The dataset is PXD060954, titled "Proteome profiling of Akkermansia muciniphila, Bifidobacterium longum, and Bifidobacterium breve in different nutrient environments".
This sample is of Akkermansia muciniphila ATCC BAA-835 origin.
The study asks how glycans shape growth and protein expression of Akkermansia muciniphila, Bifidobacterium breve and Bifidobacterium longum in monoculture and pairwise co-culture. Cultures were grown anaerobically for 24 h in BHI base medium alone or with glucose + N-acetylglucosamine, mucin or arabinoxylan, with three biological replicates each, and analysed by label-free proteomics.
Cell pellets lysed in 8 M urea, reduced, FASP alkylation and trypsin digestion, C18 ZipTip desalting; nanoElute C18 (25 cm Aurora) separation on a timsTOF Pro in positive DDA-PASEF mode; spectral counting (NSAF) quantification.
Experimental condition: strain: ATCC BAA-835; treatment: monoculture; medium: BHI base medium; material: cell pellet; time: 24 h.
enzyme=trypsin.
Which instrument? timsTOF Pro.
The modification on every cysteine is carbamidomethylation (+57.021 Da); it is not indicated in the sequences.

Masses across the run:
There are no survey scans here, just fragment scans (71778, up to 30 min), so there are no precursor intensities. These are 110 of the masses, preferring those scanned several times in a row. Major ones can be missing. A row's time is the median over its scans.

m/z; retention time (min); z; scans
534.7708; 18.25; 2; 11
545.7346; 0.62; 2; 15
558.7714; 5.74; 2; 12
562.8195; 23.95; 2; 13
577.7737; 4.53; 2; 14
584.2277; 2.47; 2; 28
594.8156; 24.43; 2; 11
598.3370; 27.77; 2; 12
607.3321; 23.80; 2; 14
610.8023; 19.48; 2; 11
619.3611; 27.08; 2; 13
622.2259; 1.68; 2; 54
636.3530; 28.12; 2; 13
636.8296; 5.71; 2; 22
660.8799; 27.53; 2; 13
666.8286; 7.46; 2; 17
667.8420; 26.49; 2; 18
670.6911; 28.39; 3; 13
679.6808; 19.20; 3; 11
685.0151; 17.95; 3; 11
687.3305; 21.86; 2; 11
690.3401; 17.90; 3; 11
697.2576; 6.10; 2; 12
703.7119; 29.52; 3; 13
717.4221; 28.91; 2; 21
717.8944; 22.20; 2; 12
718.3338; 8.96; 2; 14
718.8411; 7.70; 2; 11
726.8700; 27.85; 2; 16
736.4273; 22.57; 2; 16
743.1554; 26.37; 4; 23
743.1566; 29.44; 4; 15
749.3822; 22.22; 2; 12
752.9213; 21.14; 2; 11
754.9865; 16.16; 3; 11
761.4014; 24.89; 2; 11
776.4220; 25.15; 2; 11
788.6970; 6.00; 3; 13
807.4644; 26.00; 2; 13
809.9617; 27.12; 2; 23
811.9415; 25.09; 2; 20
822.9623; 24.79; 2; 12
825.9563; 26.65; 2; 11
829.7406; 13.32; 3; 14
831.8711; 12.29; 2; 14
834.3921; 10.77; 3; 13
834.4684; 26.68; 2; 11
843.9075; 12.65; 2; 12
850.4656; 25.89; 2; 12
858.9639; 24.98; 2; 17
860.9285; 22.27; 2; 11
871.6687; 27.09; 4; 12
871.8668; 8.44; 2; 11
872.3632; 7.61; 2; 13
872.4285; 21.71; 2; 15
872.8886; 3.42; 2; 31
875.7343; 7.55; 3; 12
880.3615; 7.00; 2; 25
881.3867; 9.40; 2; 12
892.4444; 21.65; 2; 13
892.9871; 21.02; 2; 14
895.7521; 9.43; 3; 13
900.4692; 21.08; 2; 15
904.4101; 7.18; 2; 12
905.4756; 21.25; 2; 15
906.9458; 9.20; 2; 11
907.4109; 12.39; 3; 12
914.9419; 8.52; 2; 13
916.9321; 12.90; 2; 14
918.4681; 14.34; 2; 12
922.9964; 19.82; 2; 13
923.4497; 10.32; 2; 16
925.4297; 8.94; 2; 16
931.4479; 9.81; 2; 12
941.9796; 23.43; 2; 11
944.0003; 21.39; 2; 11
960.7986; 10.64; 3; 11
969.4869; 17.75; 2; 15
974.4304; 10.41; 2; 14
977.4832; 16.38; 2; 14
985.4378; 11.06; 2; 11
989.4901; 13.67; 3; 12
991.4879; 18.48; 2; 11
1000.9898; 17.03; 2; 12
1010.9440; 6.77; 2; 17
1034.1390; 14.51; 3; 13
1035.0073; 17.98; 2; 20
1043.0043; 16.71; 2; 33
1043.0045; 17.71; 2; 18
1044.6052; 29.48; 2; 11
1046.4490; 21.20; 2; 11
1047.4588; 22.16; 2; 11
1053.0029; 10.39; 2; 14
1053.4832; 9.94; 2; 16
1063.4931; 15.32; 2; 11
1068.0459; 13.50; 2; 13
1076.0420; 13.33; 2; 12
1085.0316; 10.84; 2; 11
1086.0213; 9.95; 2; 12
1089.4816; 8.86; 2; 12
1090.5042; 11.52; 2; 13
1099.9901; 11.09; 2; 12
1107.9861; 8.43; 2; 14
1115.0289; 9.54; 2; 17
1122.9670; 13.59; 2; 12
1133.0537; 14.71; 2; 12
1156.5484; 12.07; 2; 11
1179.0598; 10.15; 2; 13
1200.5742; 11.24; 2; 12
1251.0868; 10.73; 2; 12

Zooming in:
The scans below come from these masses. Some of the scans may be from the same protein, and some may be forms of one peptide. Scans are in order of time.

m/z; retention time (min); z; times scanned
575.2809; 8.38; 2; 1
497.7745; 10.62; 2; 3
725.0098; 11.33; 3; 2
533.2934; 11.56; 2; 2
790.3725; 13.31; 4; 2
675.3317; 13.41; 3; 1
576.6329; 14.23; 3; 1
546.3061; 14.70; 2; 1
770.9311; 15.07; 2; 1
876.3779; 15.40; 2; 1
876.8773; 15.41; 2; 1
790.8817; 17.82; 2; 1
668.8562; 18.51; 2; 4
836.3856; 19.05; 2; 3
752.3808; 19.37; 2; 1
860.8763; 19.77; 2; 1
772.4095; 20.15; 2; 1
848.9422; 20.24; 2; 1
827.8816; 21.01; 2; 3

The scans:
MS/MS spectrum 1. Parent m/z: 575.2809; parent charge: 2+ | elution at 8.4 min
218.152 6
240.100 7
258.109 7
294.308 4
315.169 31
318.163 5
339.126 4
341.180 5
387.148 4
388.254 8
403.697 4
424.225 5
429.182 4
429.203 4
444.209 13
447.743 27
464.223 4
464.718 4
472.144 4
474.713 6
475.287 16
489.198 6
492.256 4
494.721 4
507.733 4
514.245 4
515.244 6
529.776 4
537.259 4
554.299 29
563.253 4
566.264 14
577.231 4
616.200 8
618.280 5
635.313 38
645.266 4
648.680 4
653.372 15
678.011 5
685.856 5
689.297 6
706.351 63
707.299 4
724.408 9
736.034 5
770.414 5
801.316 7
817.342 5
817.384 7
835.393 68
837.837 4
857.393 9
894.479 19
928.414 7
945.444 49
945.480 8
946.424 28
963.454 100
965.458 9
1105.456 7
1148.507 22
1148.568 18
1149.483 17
Proposed sequence: SVQEACSGIAK (99%)
Annotated peaks: 218.152 = y2, 258.109 = QE internal, 315.169 = b3, 318.163 = y6²⁺, 388.254 = y4, 444.209 = b4, 475.287 = y5, 515.244 = b5, 618.280 = y6-NH3, 635.313 = y6, 706.351 = y7, 801.316 = b8-H2O, 817.384 = y8-H2O, 835.393 = y8, 945.444 = y9-H2O, 946.424 = y9-NH3, 963.454 = y9

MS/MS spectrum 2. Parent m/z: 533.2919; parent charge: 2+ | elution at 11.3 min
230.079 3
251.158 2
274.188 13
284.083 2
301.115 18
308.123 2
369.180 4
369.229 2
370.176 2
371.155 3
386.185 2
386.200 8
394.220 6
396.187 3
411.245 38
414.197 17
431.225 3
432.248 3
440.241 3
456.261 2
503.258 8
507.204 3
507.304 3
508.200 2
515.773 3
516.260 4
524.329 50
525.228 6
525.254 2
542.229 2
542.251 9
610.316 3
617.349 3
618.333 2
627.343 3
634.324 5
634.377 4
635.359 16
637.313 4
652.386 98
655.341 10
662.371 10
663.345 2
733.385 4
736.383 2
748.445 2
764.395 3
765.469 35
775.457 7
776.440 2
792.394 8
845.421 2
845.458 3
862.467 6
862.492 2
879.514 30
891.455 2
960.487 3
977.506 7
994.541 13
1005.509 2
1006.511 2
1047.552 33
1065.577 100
Proposed sequence: ADNLQIHVR (99%)
Annotated peaks: 274.188 = y2, 284.083 = b3-NH3, 301.115 = b3, 386.200 = a4, 394.220 = y3-NH3, 396.187 = b4-H2O, 411.245 = y3, 414.197 = b4, 507.304 = y4-NH3, 524.329 = y4, 525.228 = b5-NH3, 542.251 = b5, 627.343 = a6, 635.359 = y5-NH3, 652.386 = y5, 655.341 = b6, 748.445 = y6-NH3, 765.469 = y6, 792.394 = b7, 862.492 = y7-NH3, 879.514 = y7, 891.455 = b8, 977.506 = y8-NH3, 994.541 = y8, 1065.577 = precursor

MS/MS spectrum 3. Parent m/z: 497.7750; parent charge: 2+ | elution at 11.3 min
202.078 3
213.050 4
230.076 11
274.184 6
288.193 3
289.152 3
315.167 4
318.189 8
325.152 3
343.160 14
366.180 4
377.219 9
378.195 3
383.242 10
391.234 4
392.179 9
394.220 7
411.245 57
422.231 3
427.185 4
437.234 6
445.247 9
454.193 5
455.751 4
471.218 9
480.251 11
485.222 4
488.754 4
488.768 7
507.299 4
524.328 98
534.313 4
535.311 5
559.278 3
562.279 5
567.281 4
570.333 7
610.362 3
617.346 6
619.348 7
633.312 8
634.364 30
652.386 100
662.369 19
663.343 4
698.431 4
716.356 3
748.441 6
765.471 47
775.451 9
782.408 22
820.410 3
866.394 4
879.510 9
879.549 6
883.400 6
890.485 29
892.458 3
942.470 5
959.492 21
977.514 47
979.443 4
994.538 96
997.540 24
Against scan 2, the neutral mass is about 71.03 Da lighter. Shared peaks include that scan's y2, y3, y4, y5, y6 and y7. Moved by the same mass: scan 2's b3 to 230.076 (b2 here), b4 to 343.160 (b3 here), b5 to 471.218 (b4 here).
Proposed sequence: DNLQIHVR (99%)
Annotated peaks: 213.050 = b2-NH3, 230.076 = b2, 274.184 = y2, 315.167 = a3, 325.152 = b3-H2O, 343.160 = b3, 383.242 = y6²⁺, 394.220 = y3-NH3, 411.245 = y3, 454.193 = b4-NH3, 471.218 = b4, 488.768 = precursor-H2O²⁺, 507.299 = y4-NH3, 524.328 = y4, 567.281 = b5-NH3, 652.386 = y5, 748.441 = y6-NH3, 765.471 = y6, 879.510 = y7, 994.538 = precursor

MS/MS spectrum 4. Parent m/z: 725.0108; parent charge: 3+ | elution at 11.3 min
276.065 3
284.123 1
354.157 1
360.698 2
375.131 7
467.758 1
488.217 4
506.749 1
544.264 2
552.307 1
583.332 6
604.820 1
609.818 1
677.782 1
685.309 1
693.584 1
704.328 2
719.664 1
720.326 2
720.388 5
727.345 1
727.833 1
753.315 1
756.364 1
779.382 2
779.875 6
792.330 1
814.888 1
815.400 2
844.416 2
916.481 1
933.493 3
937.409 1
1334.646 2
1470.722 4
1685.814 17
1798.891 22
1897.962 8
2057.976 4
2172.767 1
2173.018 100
Proposed sequence: DCVLGASHDDAVNVHGTHLR (99%)
Annotated peaks: 276.065 = b2, 360.698 = y6²⁺, 375.131 = b3, 488.217 = b4, 552.307 = y10²⁺, 583.332 = y5, 609.818 = y11²⁺, 677.782 = b13²⁺, 720.388 = y6, 727.345 = y13-NH3²⁺, 779.382 = y14²⁺, 814.888 = y15²⁺, 916.481 = y8-NH3, 933.493 = y8, 1470.722 = y13, 1685.814 = y16, 1798.891 = y17, 1897.962 = y18, 2057.976 = y19, 2173.018 = precursor

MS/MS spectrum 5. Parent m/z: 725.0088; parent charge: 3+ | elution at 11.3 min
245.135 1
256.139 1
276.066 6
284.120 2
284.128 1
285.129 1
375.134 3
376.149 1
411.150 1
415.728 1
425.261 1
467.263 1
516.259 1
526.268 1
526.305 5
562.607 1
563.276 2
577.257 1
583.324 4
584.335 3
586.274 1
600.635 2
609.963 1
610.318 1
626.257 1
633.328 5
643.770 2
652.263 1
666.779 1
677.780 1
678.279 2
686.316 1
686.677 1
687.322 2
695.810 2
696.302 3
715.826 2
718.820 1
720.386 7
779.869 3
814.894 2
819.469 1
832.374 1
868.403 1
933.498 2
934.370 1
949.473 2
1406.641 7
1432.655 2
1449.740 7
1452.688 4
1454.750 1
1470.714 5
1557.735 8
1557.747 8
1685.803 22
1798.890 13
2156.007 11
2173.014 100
The same precursor as scan 4 and at about the same time. Recurring here: that scan's b13²⁺, y5, y6, y8, y13, y15²⁺, y16 and y17.
Proposed sequence: DCVLGASHDDAVNVHGTHLR (99%)
Annotated peaks: 276.066 = b2, 375.134 = b3, 425.261 = y3, 467.263 = y8²⁺, 526.305 = y4, 583.324 = y5, 633.328 = y18³⁺, 677.780 = b13²⁺, 678.279 = b13²⁺ isotope, 718.820 = b14-NH3²⁺, 720.386 = y6, 814.894 = y15²⁺, 819.469 = y7, 933.498 = y8, 949.473 = y18²⁺, 1452.688 = y13-H2O, 1470.714 = y13, 1557.747 = y14, 1685.803 = y16, 1798.890 = y17, 2173.014 = precursor

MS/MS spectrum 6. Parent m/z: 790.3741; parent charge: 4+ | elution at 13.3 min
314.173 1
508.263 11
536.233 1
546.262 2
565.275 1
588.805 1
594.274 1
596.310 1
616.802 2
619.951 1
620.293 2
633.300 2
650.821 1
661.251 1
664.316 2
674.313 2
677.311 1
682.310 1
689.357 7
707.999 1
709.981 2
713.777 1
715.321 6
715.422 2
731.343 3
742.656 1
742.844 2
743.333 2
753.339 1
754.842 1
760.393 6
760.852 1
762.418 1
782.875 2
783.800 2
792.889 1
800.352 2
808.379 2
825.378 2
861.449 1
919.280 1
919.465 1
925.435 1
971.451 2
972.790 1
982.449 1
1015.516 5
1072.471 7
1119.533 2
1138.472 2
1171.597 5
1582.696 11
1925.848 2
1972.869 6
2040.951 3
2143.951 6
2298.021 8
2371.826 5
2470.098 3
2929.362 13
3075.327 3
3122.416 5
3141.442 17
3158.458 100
Proposed sequence: TQSAGNHVWHIDPDKGNDGNPGTAPSTAWK (90%)
Annotated peaks: 508.263 = y10²⁺, 565.275 = y11²⁺, 619.951 = b17³⁺, 677.311 = b19³⁺, 689.357 = y6, 715.321 = b20³⁺, 760.393 = y7, 800.352 = b23³⁺, 861.449 = y8, 1015.516 = y10, 1072.471 = b20²⁺, 1972.869 = b18, 2040.951 = y20, 2143.951 = b20, 2298.021 = b22, 2470.098 = b24, 2929.362 = y28, 3158.458 = precursor

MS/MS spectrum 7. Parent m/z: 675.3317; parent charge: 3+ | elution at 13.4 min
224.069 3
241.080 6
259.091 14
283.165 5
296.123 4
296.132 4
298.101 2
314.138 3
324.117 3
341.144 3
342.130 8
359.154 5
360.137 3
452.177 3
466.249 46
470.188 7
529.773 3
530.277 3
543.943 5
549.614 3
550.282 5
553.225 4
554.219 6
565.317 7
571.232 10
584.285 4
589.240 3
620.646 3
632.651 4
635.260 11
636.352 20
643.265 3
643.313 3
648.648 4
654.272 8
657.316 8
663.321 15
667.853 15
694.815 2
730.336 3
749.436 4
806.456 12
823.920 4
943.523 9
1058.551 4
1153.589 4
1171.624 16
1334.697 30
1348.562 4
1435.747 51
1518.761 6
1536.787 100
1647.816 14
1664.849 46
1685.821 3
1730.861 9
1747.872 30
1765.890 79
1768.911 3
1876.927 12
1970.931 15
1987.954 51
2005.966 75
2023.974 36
Proposed sequence: EETQTTYLDHGLAVPHGR (99%)
Annotated peaks: 241.080 = b2-H2O, 259.091 = b2, 283.165 = y5²⁺, 341.144 = ETQ-H2O internal, 342.130 = b3-H2O, 359.154 = ETQ internal, 360.137 = b3, 466.249 = y4, 470.188 = b4-H2O, 529.773 = y10²⁺, 530.277 = y10²⁺ isotope, 565.317 = y5, 571.232 = b5-H2O, 589.240 = b5, 636.352 = y6, 667.853 = y12²⁺, 694.815 = b12²⁺, 730.336 = b13²⁺, 749.436 = y7, 806.456 = y8, 823.920 = y15-H2O²⁺, 943.523 = y9, 1058.551 = y10, 1171.624 = y11, 1334.697 = y12, 1435.747 = y13, 1518.761 = y14-H2O, 1536.787 = y14, 1647.816 = y15-NH3, 1664.849 = y15, 1747.872 = y16-H2O, 1765.890 = y16, 1876.927 = y17-H2O, 2023.974 = precursor

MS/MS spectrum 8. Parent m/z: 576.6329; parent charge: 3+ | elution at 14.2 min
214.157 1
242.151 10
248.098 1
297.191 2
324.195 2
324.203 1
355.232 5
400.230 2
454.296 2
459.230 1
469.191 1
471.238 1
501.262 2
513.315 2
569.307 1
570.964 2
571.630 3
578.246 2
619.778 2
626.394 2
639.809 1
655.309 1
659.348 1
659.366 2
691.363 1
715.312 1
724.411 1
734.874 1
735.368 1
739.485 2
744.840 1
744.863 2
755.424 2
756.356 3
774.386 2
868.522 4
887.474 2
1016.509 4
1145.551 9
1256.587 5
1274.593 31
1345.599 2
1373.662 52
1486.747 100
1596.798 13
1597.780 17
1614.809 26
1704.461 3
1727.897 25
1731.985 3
Proposed sequence: unassigned

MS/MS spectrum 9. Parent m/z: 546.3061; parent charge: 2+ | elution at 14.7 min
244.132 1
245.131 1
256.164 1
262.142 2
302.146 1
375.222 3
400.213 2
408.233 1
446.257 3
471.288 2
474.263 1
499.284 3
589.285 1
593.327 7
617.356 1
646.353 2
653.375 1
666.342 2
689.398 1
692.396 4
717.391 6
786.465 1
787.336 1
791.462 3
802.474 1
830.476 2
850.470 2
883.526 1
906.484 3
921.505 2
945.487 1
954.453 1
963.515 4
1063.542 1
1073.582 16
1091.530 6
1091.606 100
Proposed sequence: KGDVVFALDK (99%)
Annotated peaks: 244.132 = y2-H2O, 262.142 = y2, 375.222 = y3, 400.213 = b4, 446.257 = y4, 471.288 = a5, 499.284 = b5, 593.327 = y5, 646.353 = b6, 689.398 = a7, 692.396 = y6, 717.391 = b7, 791.462 = y7, 802.474 = a8, 830.476 = b8, 906.484 = y8, 945.487 = b9, 963.515 = y9, 1091.606 = precursor

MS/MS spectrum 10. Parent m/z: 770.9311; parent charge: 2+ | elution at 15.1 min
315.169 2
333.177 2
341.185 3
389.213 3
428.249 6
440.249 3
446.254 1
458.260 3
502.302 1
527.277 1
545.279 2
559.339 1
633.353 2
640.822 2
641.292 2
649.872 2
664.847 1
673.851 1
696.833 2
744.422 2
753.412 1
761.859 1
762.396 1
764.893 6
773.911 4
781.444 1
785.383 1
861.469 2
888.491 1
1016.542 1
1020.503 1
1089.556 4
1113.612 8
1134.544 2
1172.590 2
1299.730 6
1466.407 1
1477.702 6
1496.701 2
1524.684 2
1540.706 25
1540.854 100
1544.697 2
Proposed sequence: LEGKPGATDILLEGK (90%)
Annotated peaks: 315.169 = y3-H2O, 333.177 = y3, 428.249 = b4, 446.254 = y4, 559.339 = y5, 649.872 = y13²⁺, 888.491 = y8, 1113.612 = y11, 1540.854 = precursor

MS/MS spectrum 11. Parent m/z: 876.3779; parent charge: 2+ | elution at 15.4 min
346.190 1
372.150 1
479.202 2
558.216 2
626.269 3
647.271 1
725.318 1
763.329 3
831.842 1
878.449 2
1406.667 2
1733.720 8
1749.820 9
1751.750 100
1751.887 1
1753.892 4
Proposed sequence: TNSSWADNLHFSGCR (90%)
Annotated peaks: 372.150 = b4-H2O, 479.202 = y4, 626.269 = y5, 647.271 = b6, 725.318 = y12²⁺, 763.329 = y6, 1751.750 = precursor

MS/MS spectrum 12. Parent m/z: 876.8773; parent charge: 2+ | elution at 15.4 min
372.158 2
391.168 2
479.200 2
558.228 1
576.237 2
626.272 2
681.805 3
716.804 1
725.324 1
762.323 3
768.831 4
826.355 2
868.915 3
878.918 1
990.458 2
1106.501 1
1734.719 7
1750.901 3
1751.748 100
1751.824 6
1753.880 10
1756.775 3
Proposed sequence: TNSSWADNLHFSGCR via the M+1 peak (90%)
Annotated peaks: 372.158 = b4-H2O, 479.200 = y4, 558.228 = b5-H2O, 576.237 = b5, 626.272 = y5, 681.805 = y11²⁺, 716.804 = y12-NH3²⁺, 725.324 = y12²⁺, 768.831 = y13²⁺, 990.458 = y8, 1751.748 = precursor

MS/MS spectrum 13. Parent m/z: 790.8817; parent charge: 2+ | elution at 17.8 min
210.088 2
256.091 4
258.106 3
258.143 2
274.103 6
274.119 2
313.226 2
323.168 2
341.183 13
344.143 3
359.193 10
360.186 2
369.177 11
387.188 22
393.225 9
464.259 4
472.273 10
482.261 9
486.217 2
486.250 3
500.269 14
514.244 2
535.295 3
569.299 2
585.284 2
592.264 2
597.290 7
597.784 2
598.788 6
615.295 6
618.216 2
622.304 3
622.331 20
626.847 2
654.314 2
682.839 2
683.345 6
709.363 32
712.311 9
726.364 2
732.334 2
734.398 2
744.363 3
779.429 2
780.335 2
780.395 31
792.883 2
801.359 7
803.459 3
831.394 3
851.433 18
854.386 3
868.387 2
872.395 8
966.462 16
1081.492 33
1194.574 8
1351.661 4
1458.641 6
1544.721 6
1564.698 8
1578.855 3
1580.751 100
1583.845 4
Proposed sequence: ESGLLDDAASSAAFAR (99%)
Annotated peaks: 256.091 = b3-H2O, 258.106 = DAA internal, 258.143 = SGL internal, 274.103 = b3, 344.143 = LDD internal, 359.193 = a4, 369.177 = b4-H2O, 387.188 = b4, 393.225 = y3, 464.259 = y4, 472.273 = a5, 482.261 = b5-H2O, 500.269 = b5, 535.295 = y5, 597.290 = b6-H2O, 597.784 = y12²⁺, 615.295 = b6, 622.331 = y6, 682.839 = y14²⁺, 709.363 = y7, 712.311 = b7-H2O, 726.364 = y15²⁺, 780.395 = y8, 801.359 = b8, 851.433 = y9, 854.386 = b9-H2O, 872.395 = b9, 966.462 = y10, 1081.492 = y11, 1194.574 = y12, 1580.751 = precursor

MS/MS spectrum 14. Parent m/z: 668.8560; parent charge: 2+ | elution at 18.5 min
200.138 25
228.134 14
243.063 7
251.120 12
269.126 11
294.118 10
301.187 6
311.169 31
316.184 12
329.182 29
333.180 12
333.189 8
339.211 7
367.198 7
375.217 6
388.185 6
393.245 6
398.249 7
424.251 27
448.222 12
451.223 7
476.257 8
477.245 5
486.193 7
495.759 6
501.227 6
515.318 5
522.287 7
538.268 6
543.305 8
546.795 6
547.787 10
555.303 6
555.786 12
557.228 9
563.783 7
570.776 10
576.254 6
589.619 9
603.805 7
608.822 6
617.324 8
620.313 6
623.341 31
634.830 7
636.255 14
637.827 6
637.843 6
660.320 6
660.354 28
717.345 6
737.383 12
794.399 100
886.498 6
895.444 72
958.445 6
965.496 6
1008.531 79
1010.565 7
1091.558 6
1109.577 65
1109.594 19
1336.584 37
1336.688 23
Proposed sequence: NITITGNTFDLK (99%)
Annotated peaks: 200.138 = a2, 228.134 = b2, 301.187 = a3, 311.169 = b3-H2O, 316.184 = TIT internal, 329.182 = b3, 375.217 = y3, 424.251 = b4-H2O, 448.222 = y8²⁺, 495.759 = y9-H2O²⁺, 515.318 = a5, 522.287 = y4, 543.305 = b5, 555.303 = y10²⁺, 623.341 = y5, 660.354 = precursor-NH3²⁺, 737.383 = y6, 794.399 = y7, 895.444 = y8, 1008.531 = y9, 1091.558 = y10-H2O, 1109.577 = y10

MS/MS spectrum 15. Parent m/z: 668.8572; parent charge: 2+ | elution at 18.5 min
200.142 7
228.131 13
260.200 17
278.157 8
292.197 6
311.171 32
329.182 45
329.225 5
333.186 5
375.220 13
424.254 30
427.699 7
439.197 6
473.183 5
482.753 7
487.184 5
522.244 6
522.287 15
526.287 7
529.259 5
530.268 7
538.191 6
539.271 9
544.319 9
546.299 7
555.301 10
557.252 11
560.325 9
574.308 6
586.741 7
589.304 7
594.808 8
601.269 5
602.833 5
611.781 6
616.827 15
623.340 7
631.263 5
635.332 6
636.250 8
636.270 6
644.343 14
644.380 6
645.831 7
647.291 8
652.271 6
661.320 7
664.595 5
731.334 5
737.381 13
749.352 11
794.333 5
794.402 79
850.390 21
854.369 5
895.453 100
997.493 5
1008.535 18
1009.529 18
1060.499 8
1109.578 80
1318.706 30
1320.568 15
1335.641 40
Same precursor as scan 14 and at about the same time. Recurring here: scan 14's y4, y5, y6, y7, y8, y9, y10 and y10²⁺.
Proposed sequence: NITITGNTFDLK (99%)
Annotated peaks: 200.142 = a2, 228.131 = b2, 260.200 = y2, 311.171 = b3-H2O, 329.182 = b3, 375.220 = y3, 424.254 = b4-H2O, 522.287 = y4, 526.287 = b5-NH3, 546.299 = y10-H2O²⁺, 555.301 = y10²⁺, 602.833 = y11-H2O²⁺, 623.340 = y5, 737.381 = y6, 794.402 = y7, 895.453 = y8, 1008.535 = y9, 1060.499 = b10-NH3, 1109.578 = y10

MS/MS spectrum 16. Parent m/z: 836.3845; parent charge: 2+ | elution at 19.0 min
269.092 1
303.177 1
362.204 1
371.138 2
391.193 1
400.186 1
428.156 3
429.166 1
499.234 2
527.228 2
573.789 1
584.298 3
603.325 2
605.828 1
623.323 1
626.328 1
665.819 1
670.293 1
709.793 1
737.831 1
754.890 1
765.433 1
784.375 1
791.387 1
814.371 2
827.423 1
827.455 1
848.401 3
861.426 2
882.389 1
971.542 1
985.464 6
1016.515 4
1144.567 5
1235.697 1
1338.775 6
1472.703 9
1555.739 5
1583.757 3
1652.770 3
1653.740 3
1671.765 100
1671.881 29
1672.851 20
Proposed sequence: DGNLTWHGPGWEFR (90%)
Annotated peaks: 269.092 = b3-H2O, 400.186 = b4, 670.293 = b6-NH3, 791.387 = y6, 848.401 = y7, 985.464 = y8, 1671.765 = precursor

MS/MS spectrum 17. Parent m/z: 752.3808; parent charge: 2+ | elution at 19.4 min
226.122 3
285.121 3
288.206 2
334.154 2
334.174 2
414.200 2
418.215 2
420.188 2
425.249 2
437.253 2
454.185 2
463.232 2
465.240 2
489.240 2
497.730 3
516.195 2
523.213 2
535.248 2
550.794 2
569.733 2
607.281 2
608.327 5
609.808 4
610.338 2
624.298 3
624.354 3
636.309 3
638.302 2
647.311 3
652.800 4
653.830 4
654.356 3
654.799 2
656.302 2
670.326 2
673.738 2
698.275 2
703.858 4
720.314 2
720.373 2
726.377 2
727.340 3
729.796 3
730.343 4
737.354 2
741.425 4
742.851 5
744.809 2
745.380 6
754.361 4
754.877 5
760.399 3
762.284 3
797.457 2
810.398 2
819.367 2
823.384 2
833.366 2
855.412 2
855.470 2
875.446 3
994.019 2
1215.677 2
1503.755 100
Proposed sequence: none found

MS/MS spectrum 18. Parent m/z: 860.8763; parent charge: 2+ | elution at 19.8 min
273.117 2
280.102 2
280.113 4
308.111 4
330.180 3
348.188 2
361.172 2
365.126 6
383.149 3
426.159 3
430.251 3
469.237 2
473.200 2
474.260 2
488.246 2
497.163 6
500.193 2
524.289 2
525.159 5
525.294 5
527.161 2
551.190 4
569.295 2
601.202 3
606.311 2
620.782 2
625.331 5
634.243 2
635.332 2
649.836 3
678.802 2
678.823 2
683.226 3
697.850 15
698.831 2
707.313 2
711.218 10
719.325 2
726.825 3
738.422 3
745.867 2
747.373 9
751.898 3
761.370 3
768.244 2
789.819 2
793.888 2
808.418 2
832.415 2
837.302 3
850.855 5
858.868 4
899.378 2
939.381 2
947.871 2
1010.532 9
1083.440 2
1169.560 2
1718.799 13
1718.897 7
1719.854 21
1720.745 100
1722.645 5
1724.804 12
Proposed sequence: CFGCGEGGSAITFVMK (90%)
Annotated peaks: 280.113 = a2, 308.111 = b2, 365.126 = b3, 497.163 = a4, 524.289 = y4, 525.159 = b4, 625.331 = y5, 678.823 = y13²⁺, 683.226 = a6, 711.218 = b6, 738.422 = y6, 768.244 = b7, 1010.532 = y10, 1720.745 = precursor

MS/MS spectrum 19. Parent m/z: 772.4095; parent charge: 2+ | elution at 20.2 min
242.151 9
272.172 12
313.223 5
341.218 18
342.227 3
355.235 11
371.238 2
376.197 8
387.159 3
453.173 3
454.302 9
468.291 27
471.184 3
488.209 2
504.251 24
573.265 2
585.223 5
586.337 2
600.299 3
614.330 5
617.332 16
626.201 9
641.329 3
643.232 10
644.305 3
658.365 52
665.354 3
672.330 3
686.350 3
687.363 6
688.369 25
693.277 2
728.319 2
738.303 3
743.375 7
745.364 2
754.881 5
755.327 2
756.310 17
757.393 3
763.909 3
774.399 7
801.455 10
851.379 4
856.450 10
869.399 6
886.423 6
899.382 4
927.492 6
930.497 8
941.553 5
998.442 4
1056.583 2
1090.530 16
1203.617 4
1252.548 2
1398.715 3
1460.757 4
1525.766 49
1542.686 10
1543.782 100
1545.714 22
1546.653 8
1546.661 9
Proposed sequence: AVAVLCELALQNSR (90%)
Annotated peaks: 242.151 = b3, 313.223 = a4, 341.218 = b4, 376.197 = y3, 454.302 = b5, 504.251 = y4, 586.337 = a6, 600.299 = y5-NH3, 614.330 = b6, 617.332 = y5, 687.363 = y12²⁺, 688.369 = y6, 743.375 = b7, 763.909 = precursor-NH3²⁺, 801.455 = y7, 856.450 = b8, 927.492 = b9, 930.497 = y8, 1090.530 = y9, 1203.617 = y10

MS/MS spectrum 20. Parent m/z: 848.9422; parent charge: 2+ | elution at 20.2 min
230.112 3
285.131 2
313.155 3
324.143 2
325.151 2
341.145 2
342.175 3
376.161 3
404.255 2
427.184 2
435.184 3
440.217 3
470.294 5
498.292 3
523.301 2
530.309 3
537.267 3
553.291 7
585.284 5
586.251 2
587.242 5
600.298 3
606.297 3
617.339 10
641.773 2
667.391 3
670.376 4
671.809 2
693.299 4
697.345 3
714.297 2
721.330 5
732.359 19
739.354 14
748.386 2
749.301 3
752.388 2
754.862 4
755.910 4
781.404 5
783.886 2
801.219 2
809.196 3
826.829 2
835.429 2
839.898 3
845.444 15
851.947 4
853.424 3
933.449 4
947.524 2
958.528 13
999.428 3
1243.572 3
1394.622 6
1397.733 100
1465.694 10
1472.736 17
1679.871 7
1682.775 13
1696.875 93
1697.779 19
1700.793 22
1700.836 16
Proposed sequence: EGIPDQVLIDSGLANR (60%); or EGLPDQVLIDSGLANR (30%)
Annotated peaks for the leading candidate: 341.145 = PDQ internal, 530.309 = y5, 553.291 = PDQVL internal, 617.339 = y6, 732.359 = y7, 739.354 = b7, 755.910 = y14²⁺, 845.444 = y8, 947.524 = b9-H2O, 958.528 = y9, 1397.733 = y13, 1696.875 = precursor

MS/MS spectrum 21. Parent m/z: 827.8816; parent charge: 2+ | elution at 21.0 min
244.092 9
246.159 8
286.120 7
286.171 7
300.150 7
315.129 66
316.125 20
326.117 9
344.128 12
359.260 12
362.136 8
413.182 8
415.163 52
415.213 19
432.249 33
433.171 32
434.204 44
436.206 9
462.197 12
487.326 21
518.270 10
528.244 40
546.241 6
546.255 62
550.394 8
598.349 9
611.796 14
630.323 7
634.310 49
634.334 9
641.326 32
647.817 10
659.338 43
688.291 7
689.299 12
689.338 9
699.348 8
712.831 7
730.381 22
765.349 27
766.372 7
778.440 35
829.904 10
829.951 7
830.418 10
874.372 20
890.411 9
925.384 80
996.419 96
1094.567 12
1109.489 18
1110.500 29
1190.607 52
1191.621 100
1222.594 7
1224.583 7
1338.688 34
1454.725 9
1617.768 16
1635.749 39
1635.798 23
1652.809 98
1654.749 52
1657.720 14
Proposed sequence: EMTALLACMSDSVAR (99%)
Annotated peaks: 246.159 = y2, 344.128 = b3-H2O, 362.136 = b3, 415.163 = b4-H2O, 432.249 = y4, 433.171 = b4, 528.244 = b5-H2O, 546.255 = b5, 611.796 = y11²⁺, 634.310 = y6, 641.326 = b6-H2O, 659.338 = b6, 689.338 = y13-NH3²⁺, 730.381 = b7, 765.349 = y7, 890.411 = b8, 925.384 = y8, 996.419 = y9, 1109.489 = y10, 1222.594 = y11, 1654.749 = precursor
Probable co-eluting peptide: AQDFPEWYQQVIK (2+, m/z 826.41): 315.129 = b3, 359.260 = y3, 462.197 = b4, 688.291 = b6, 778.440 = y6, 874.372 = b7, 1190.607 = y9

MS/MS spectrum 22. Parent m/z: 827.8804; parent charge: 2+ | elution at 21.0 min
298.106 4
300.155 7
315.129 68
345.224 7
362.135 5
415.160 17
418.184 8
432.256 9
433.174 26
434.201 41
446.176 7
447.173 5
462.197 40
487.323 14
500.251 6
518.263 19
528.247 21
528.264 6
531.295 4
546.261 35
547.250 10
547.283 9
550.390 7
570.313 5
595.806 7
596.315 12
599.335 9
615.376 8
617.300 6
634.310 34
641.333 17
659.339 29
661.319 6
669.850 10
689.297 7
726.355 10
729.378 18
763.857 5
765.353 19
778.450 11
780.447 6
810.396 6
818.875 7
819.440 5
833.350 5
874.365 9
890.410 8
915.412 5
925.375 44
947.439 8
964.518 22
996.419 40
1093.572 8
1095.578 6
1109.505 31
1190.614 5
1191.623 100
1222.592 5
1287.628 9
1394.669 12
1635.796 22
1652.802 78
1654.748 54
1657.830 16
Same precursor as scan 21 and at about the same time. Recurring here: that scan's b8, y4, y6, y7, y8, y9, y10 and y11.
Proposed sequence: EMTALLACMSDSVAR (99%)
Annotated peaks: 345.224 = y3, 362.135 = b3, 415.160 = b4-H2O, 432.256 = y4, 433.174 = b4, 518.263 = a5, 528.247 = b5-H2O, 546.261 = b5, 547.283 = y5, 634.310 = y6, 641.333 = b6-H2O, 659.339 = b6, 765.353 = y7, 818.875 = precursor-H2O²⁺, 890.410 = b8, 925.375 = y8, 996.419 = y9, 1109.505 = y10, 1222.592 = y11, 1394.669 = y13, 1654.748 = precursor
Probable co-eluting peptide: AQDFPEWYQQVIK (2+, m/z 826.41): 315.129 = b3, 462.197 = b4, 487.323 = y4, 615.376 = y5, 874.365 = b7, 964.518 = y7, 1190.614 = y9

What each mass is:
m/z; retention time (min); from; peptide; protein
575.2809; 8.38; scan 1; SVQEACSGIAK; dnaG
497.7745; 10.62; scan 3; DNLQIHVR; Putative PTS IIA-like nitrogen-regulatory protein PtsN (B2UP87)
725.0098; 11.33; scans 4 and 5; DCVLGASHDDAVNVHGTHLR; glaA
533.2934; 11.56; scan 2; ADNLQIHVR; Putative PTS IIA-like nitrogen-regulatory protein PtsN (B2UP87)
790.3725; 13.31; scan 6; TQSAGNHVWHIDPDKGNDGNPGTAPSTAWK; glaA
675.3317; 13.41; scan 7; EETQTTYLDHGLAVPHGR; Putative PTS IIA-like nitrogen-regulatory protein PtsN (B2UP87)
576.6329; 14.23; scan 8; unlabelled; -
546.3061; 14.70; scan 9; KGDVVFALDK; dnaG
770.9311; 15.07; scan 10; LEGKPGATDILLEGK; glaA
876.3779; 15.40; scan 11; TNSSWADNLHFSGCR; glaA
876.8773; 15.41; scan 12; TNSSWADNLHFSGCR via the M+1 peak; glaA
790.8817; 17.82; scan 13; ESGLLDDAASSAAFAR; dnaG
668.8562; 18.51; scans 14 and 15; NITITGNTFDLK; glaA
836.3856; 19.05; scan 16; DGNLTWHGPGWEFR; glaA
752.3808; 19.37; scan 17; unlabelled; -
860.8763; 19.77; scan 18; CFGCGEGGSAITFVMK; dnaG
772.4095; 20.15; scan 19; AVAVLCELALQNSR; dnaG
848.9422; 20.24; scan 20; EGIPDQVLIDSGLANR (I or L uncertain); dnaG
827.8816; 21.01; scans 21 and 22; EMTALLACMSDSVAR; dnaG

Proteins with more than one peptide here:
- Scans 1, 9, 13, 18, 19, 20, 21 and 22: 7 peptides of DNA primase (dnaG, B2UM01). These scans cover residues 60-75, 175-190, 243-252, 377-407, 463-476 and 548-558 of its 599 residues.
- Scans 2, 3 and 7: 3 peptides of Putative PTS IIA-like nitrogen-regulatory protein PtsN (Amuc_2048, B2UP87). These scans cover residues 12-20 and 59-76 of its 157 residues.
- Scans 4, 5, 6, 10, 11, 12, 14, 15 and 16: 6 peptides of Alpha-1,3-galactosidase A (glaA, B2UL12). These scans cover residues 31-60, 147-161, 214-227, 337-351, 358-377 and 549-560 of its 596 residues.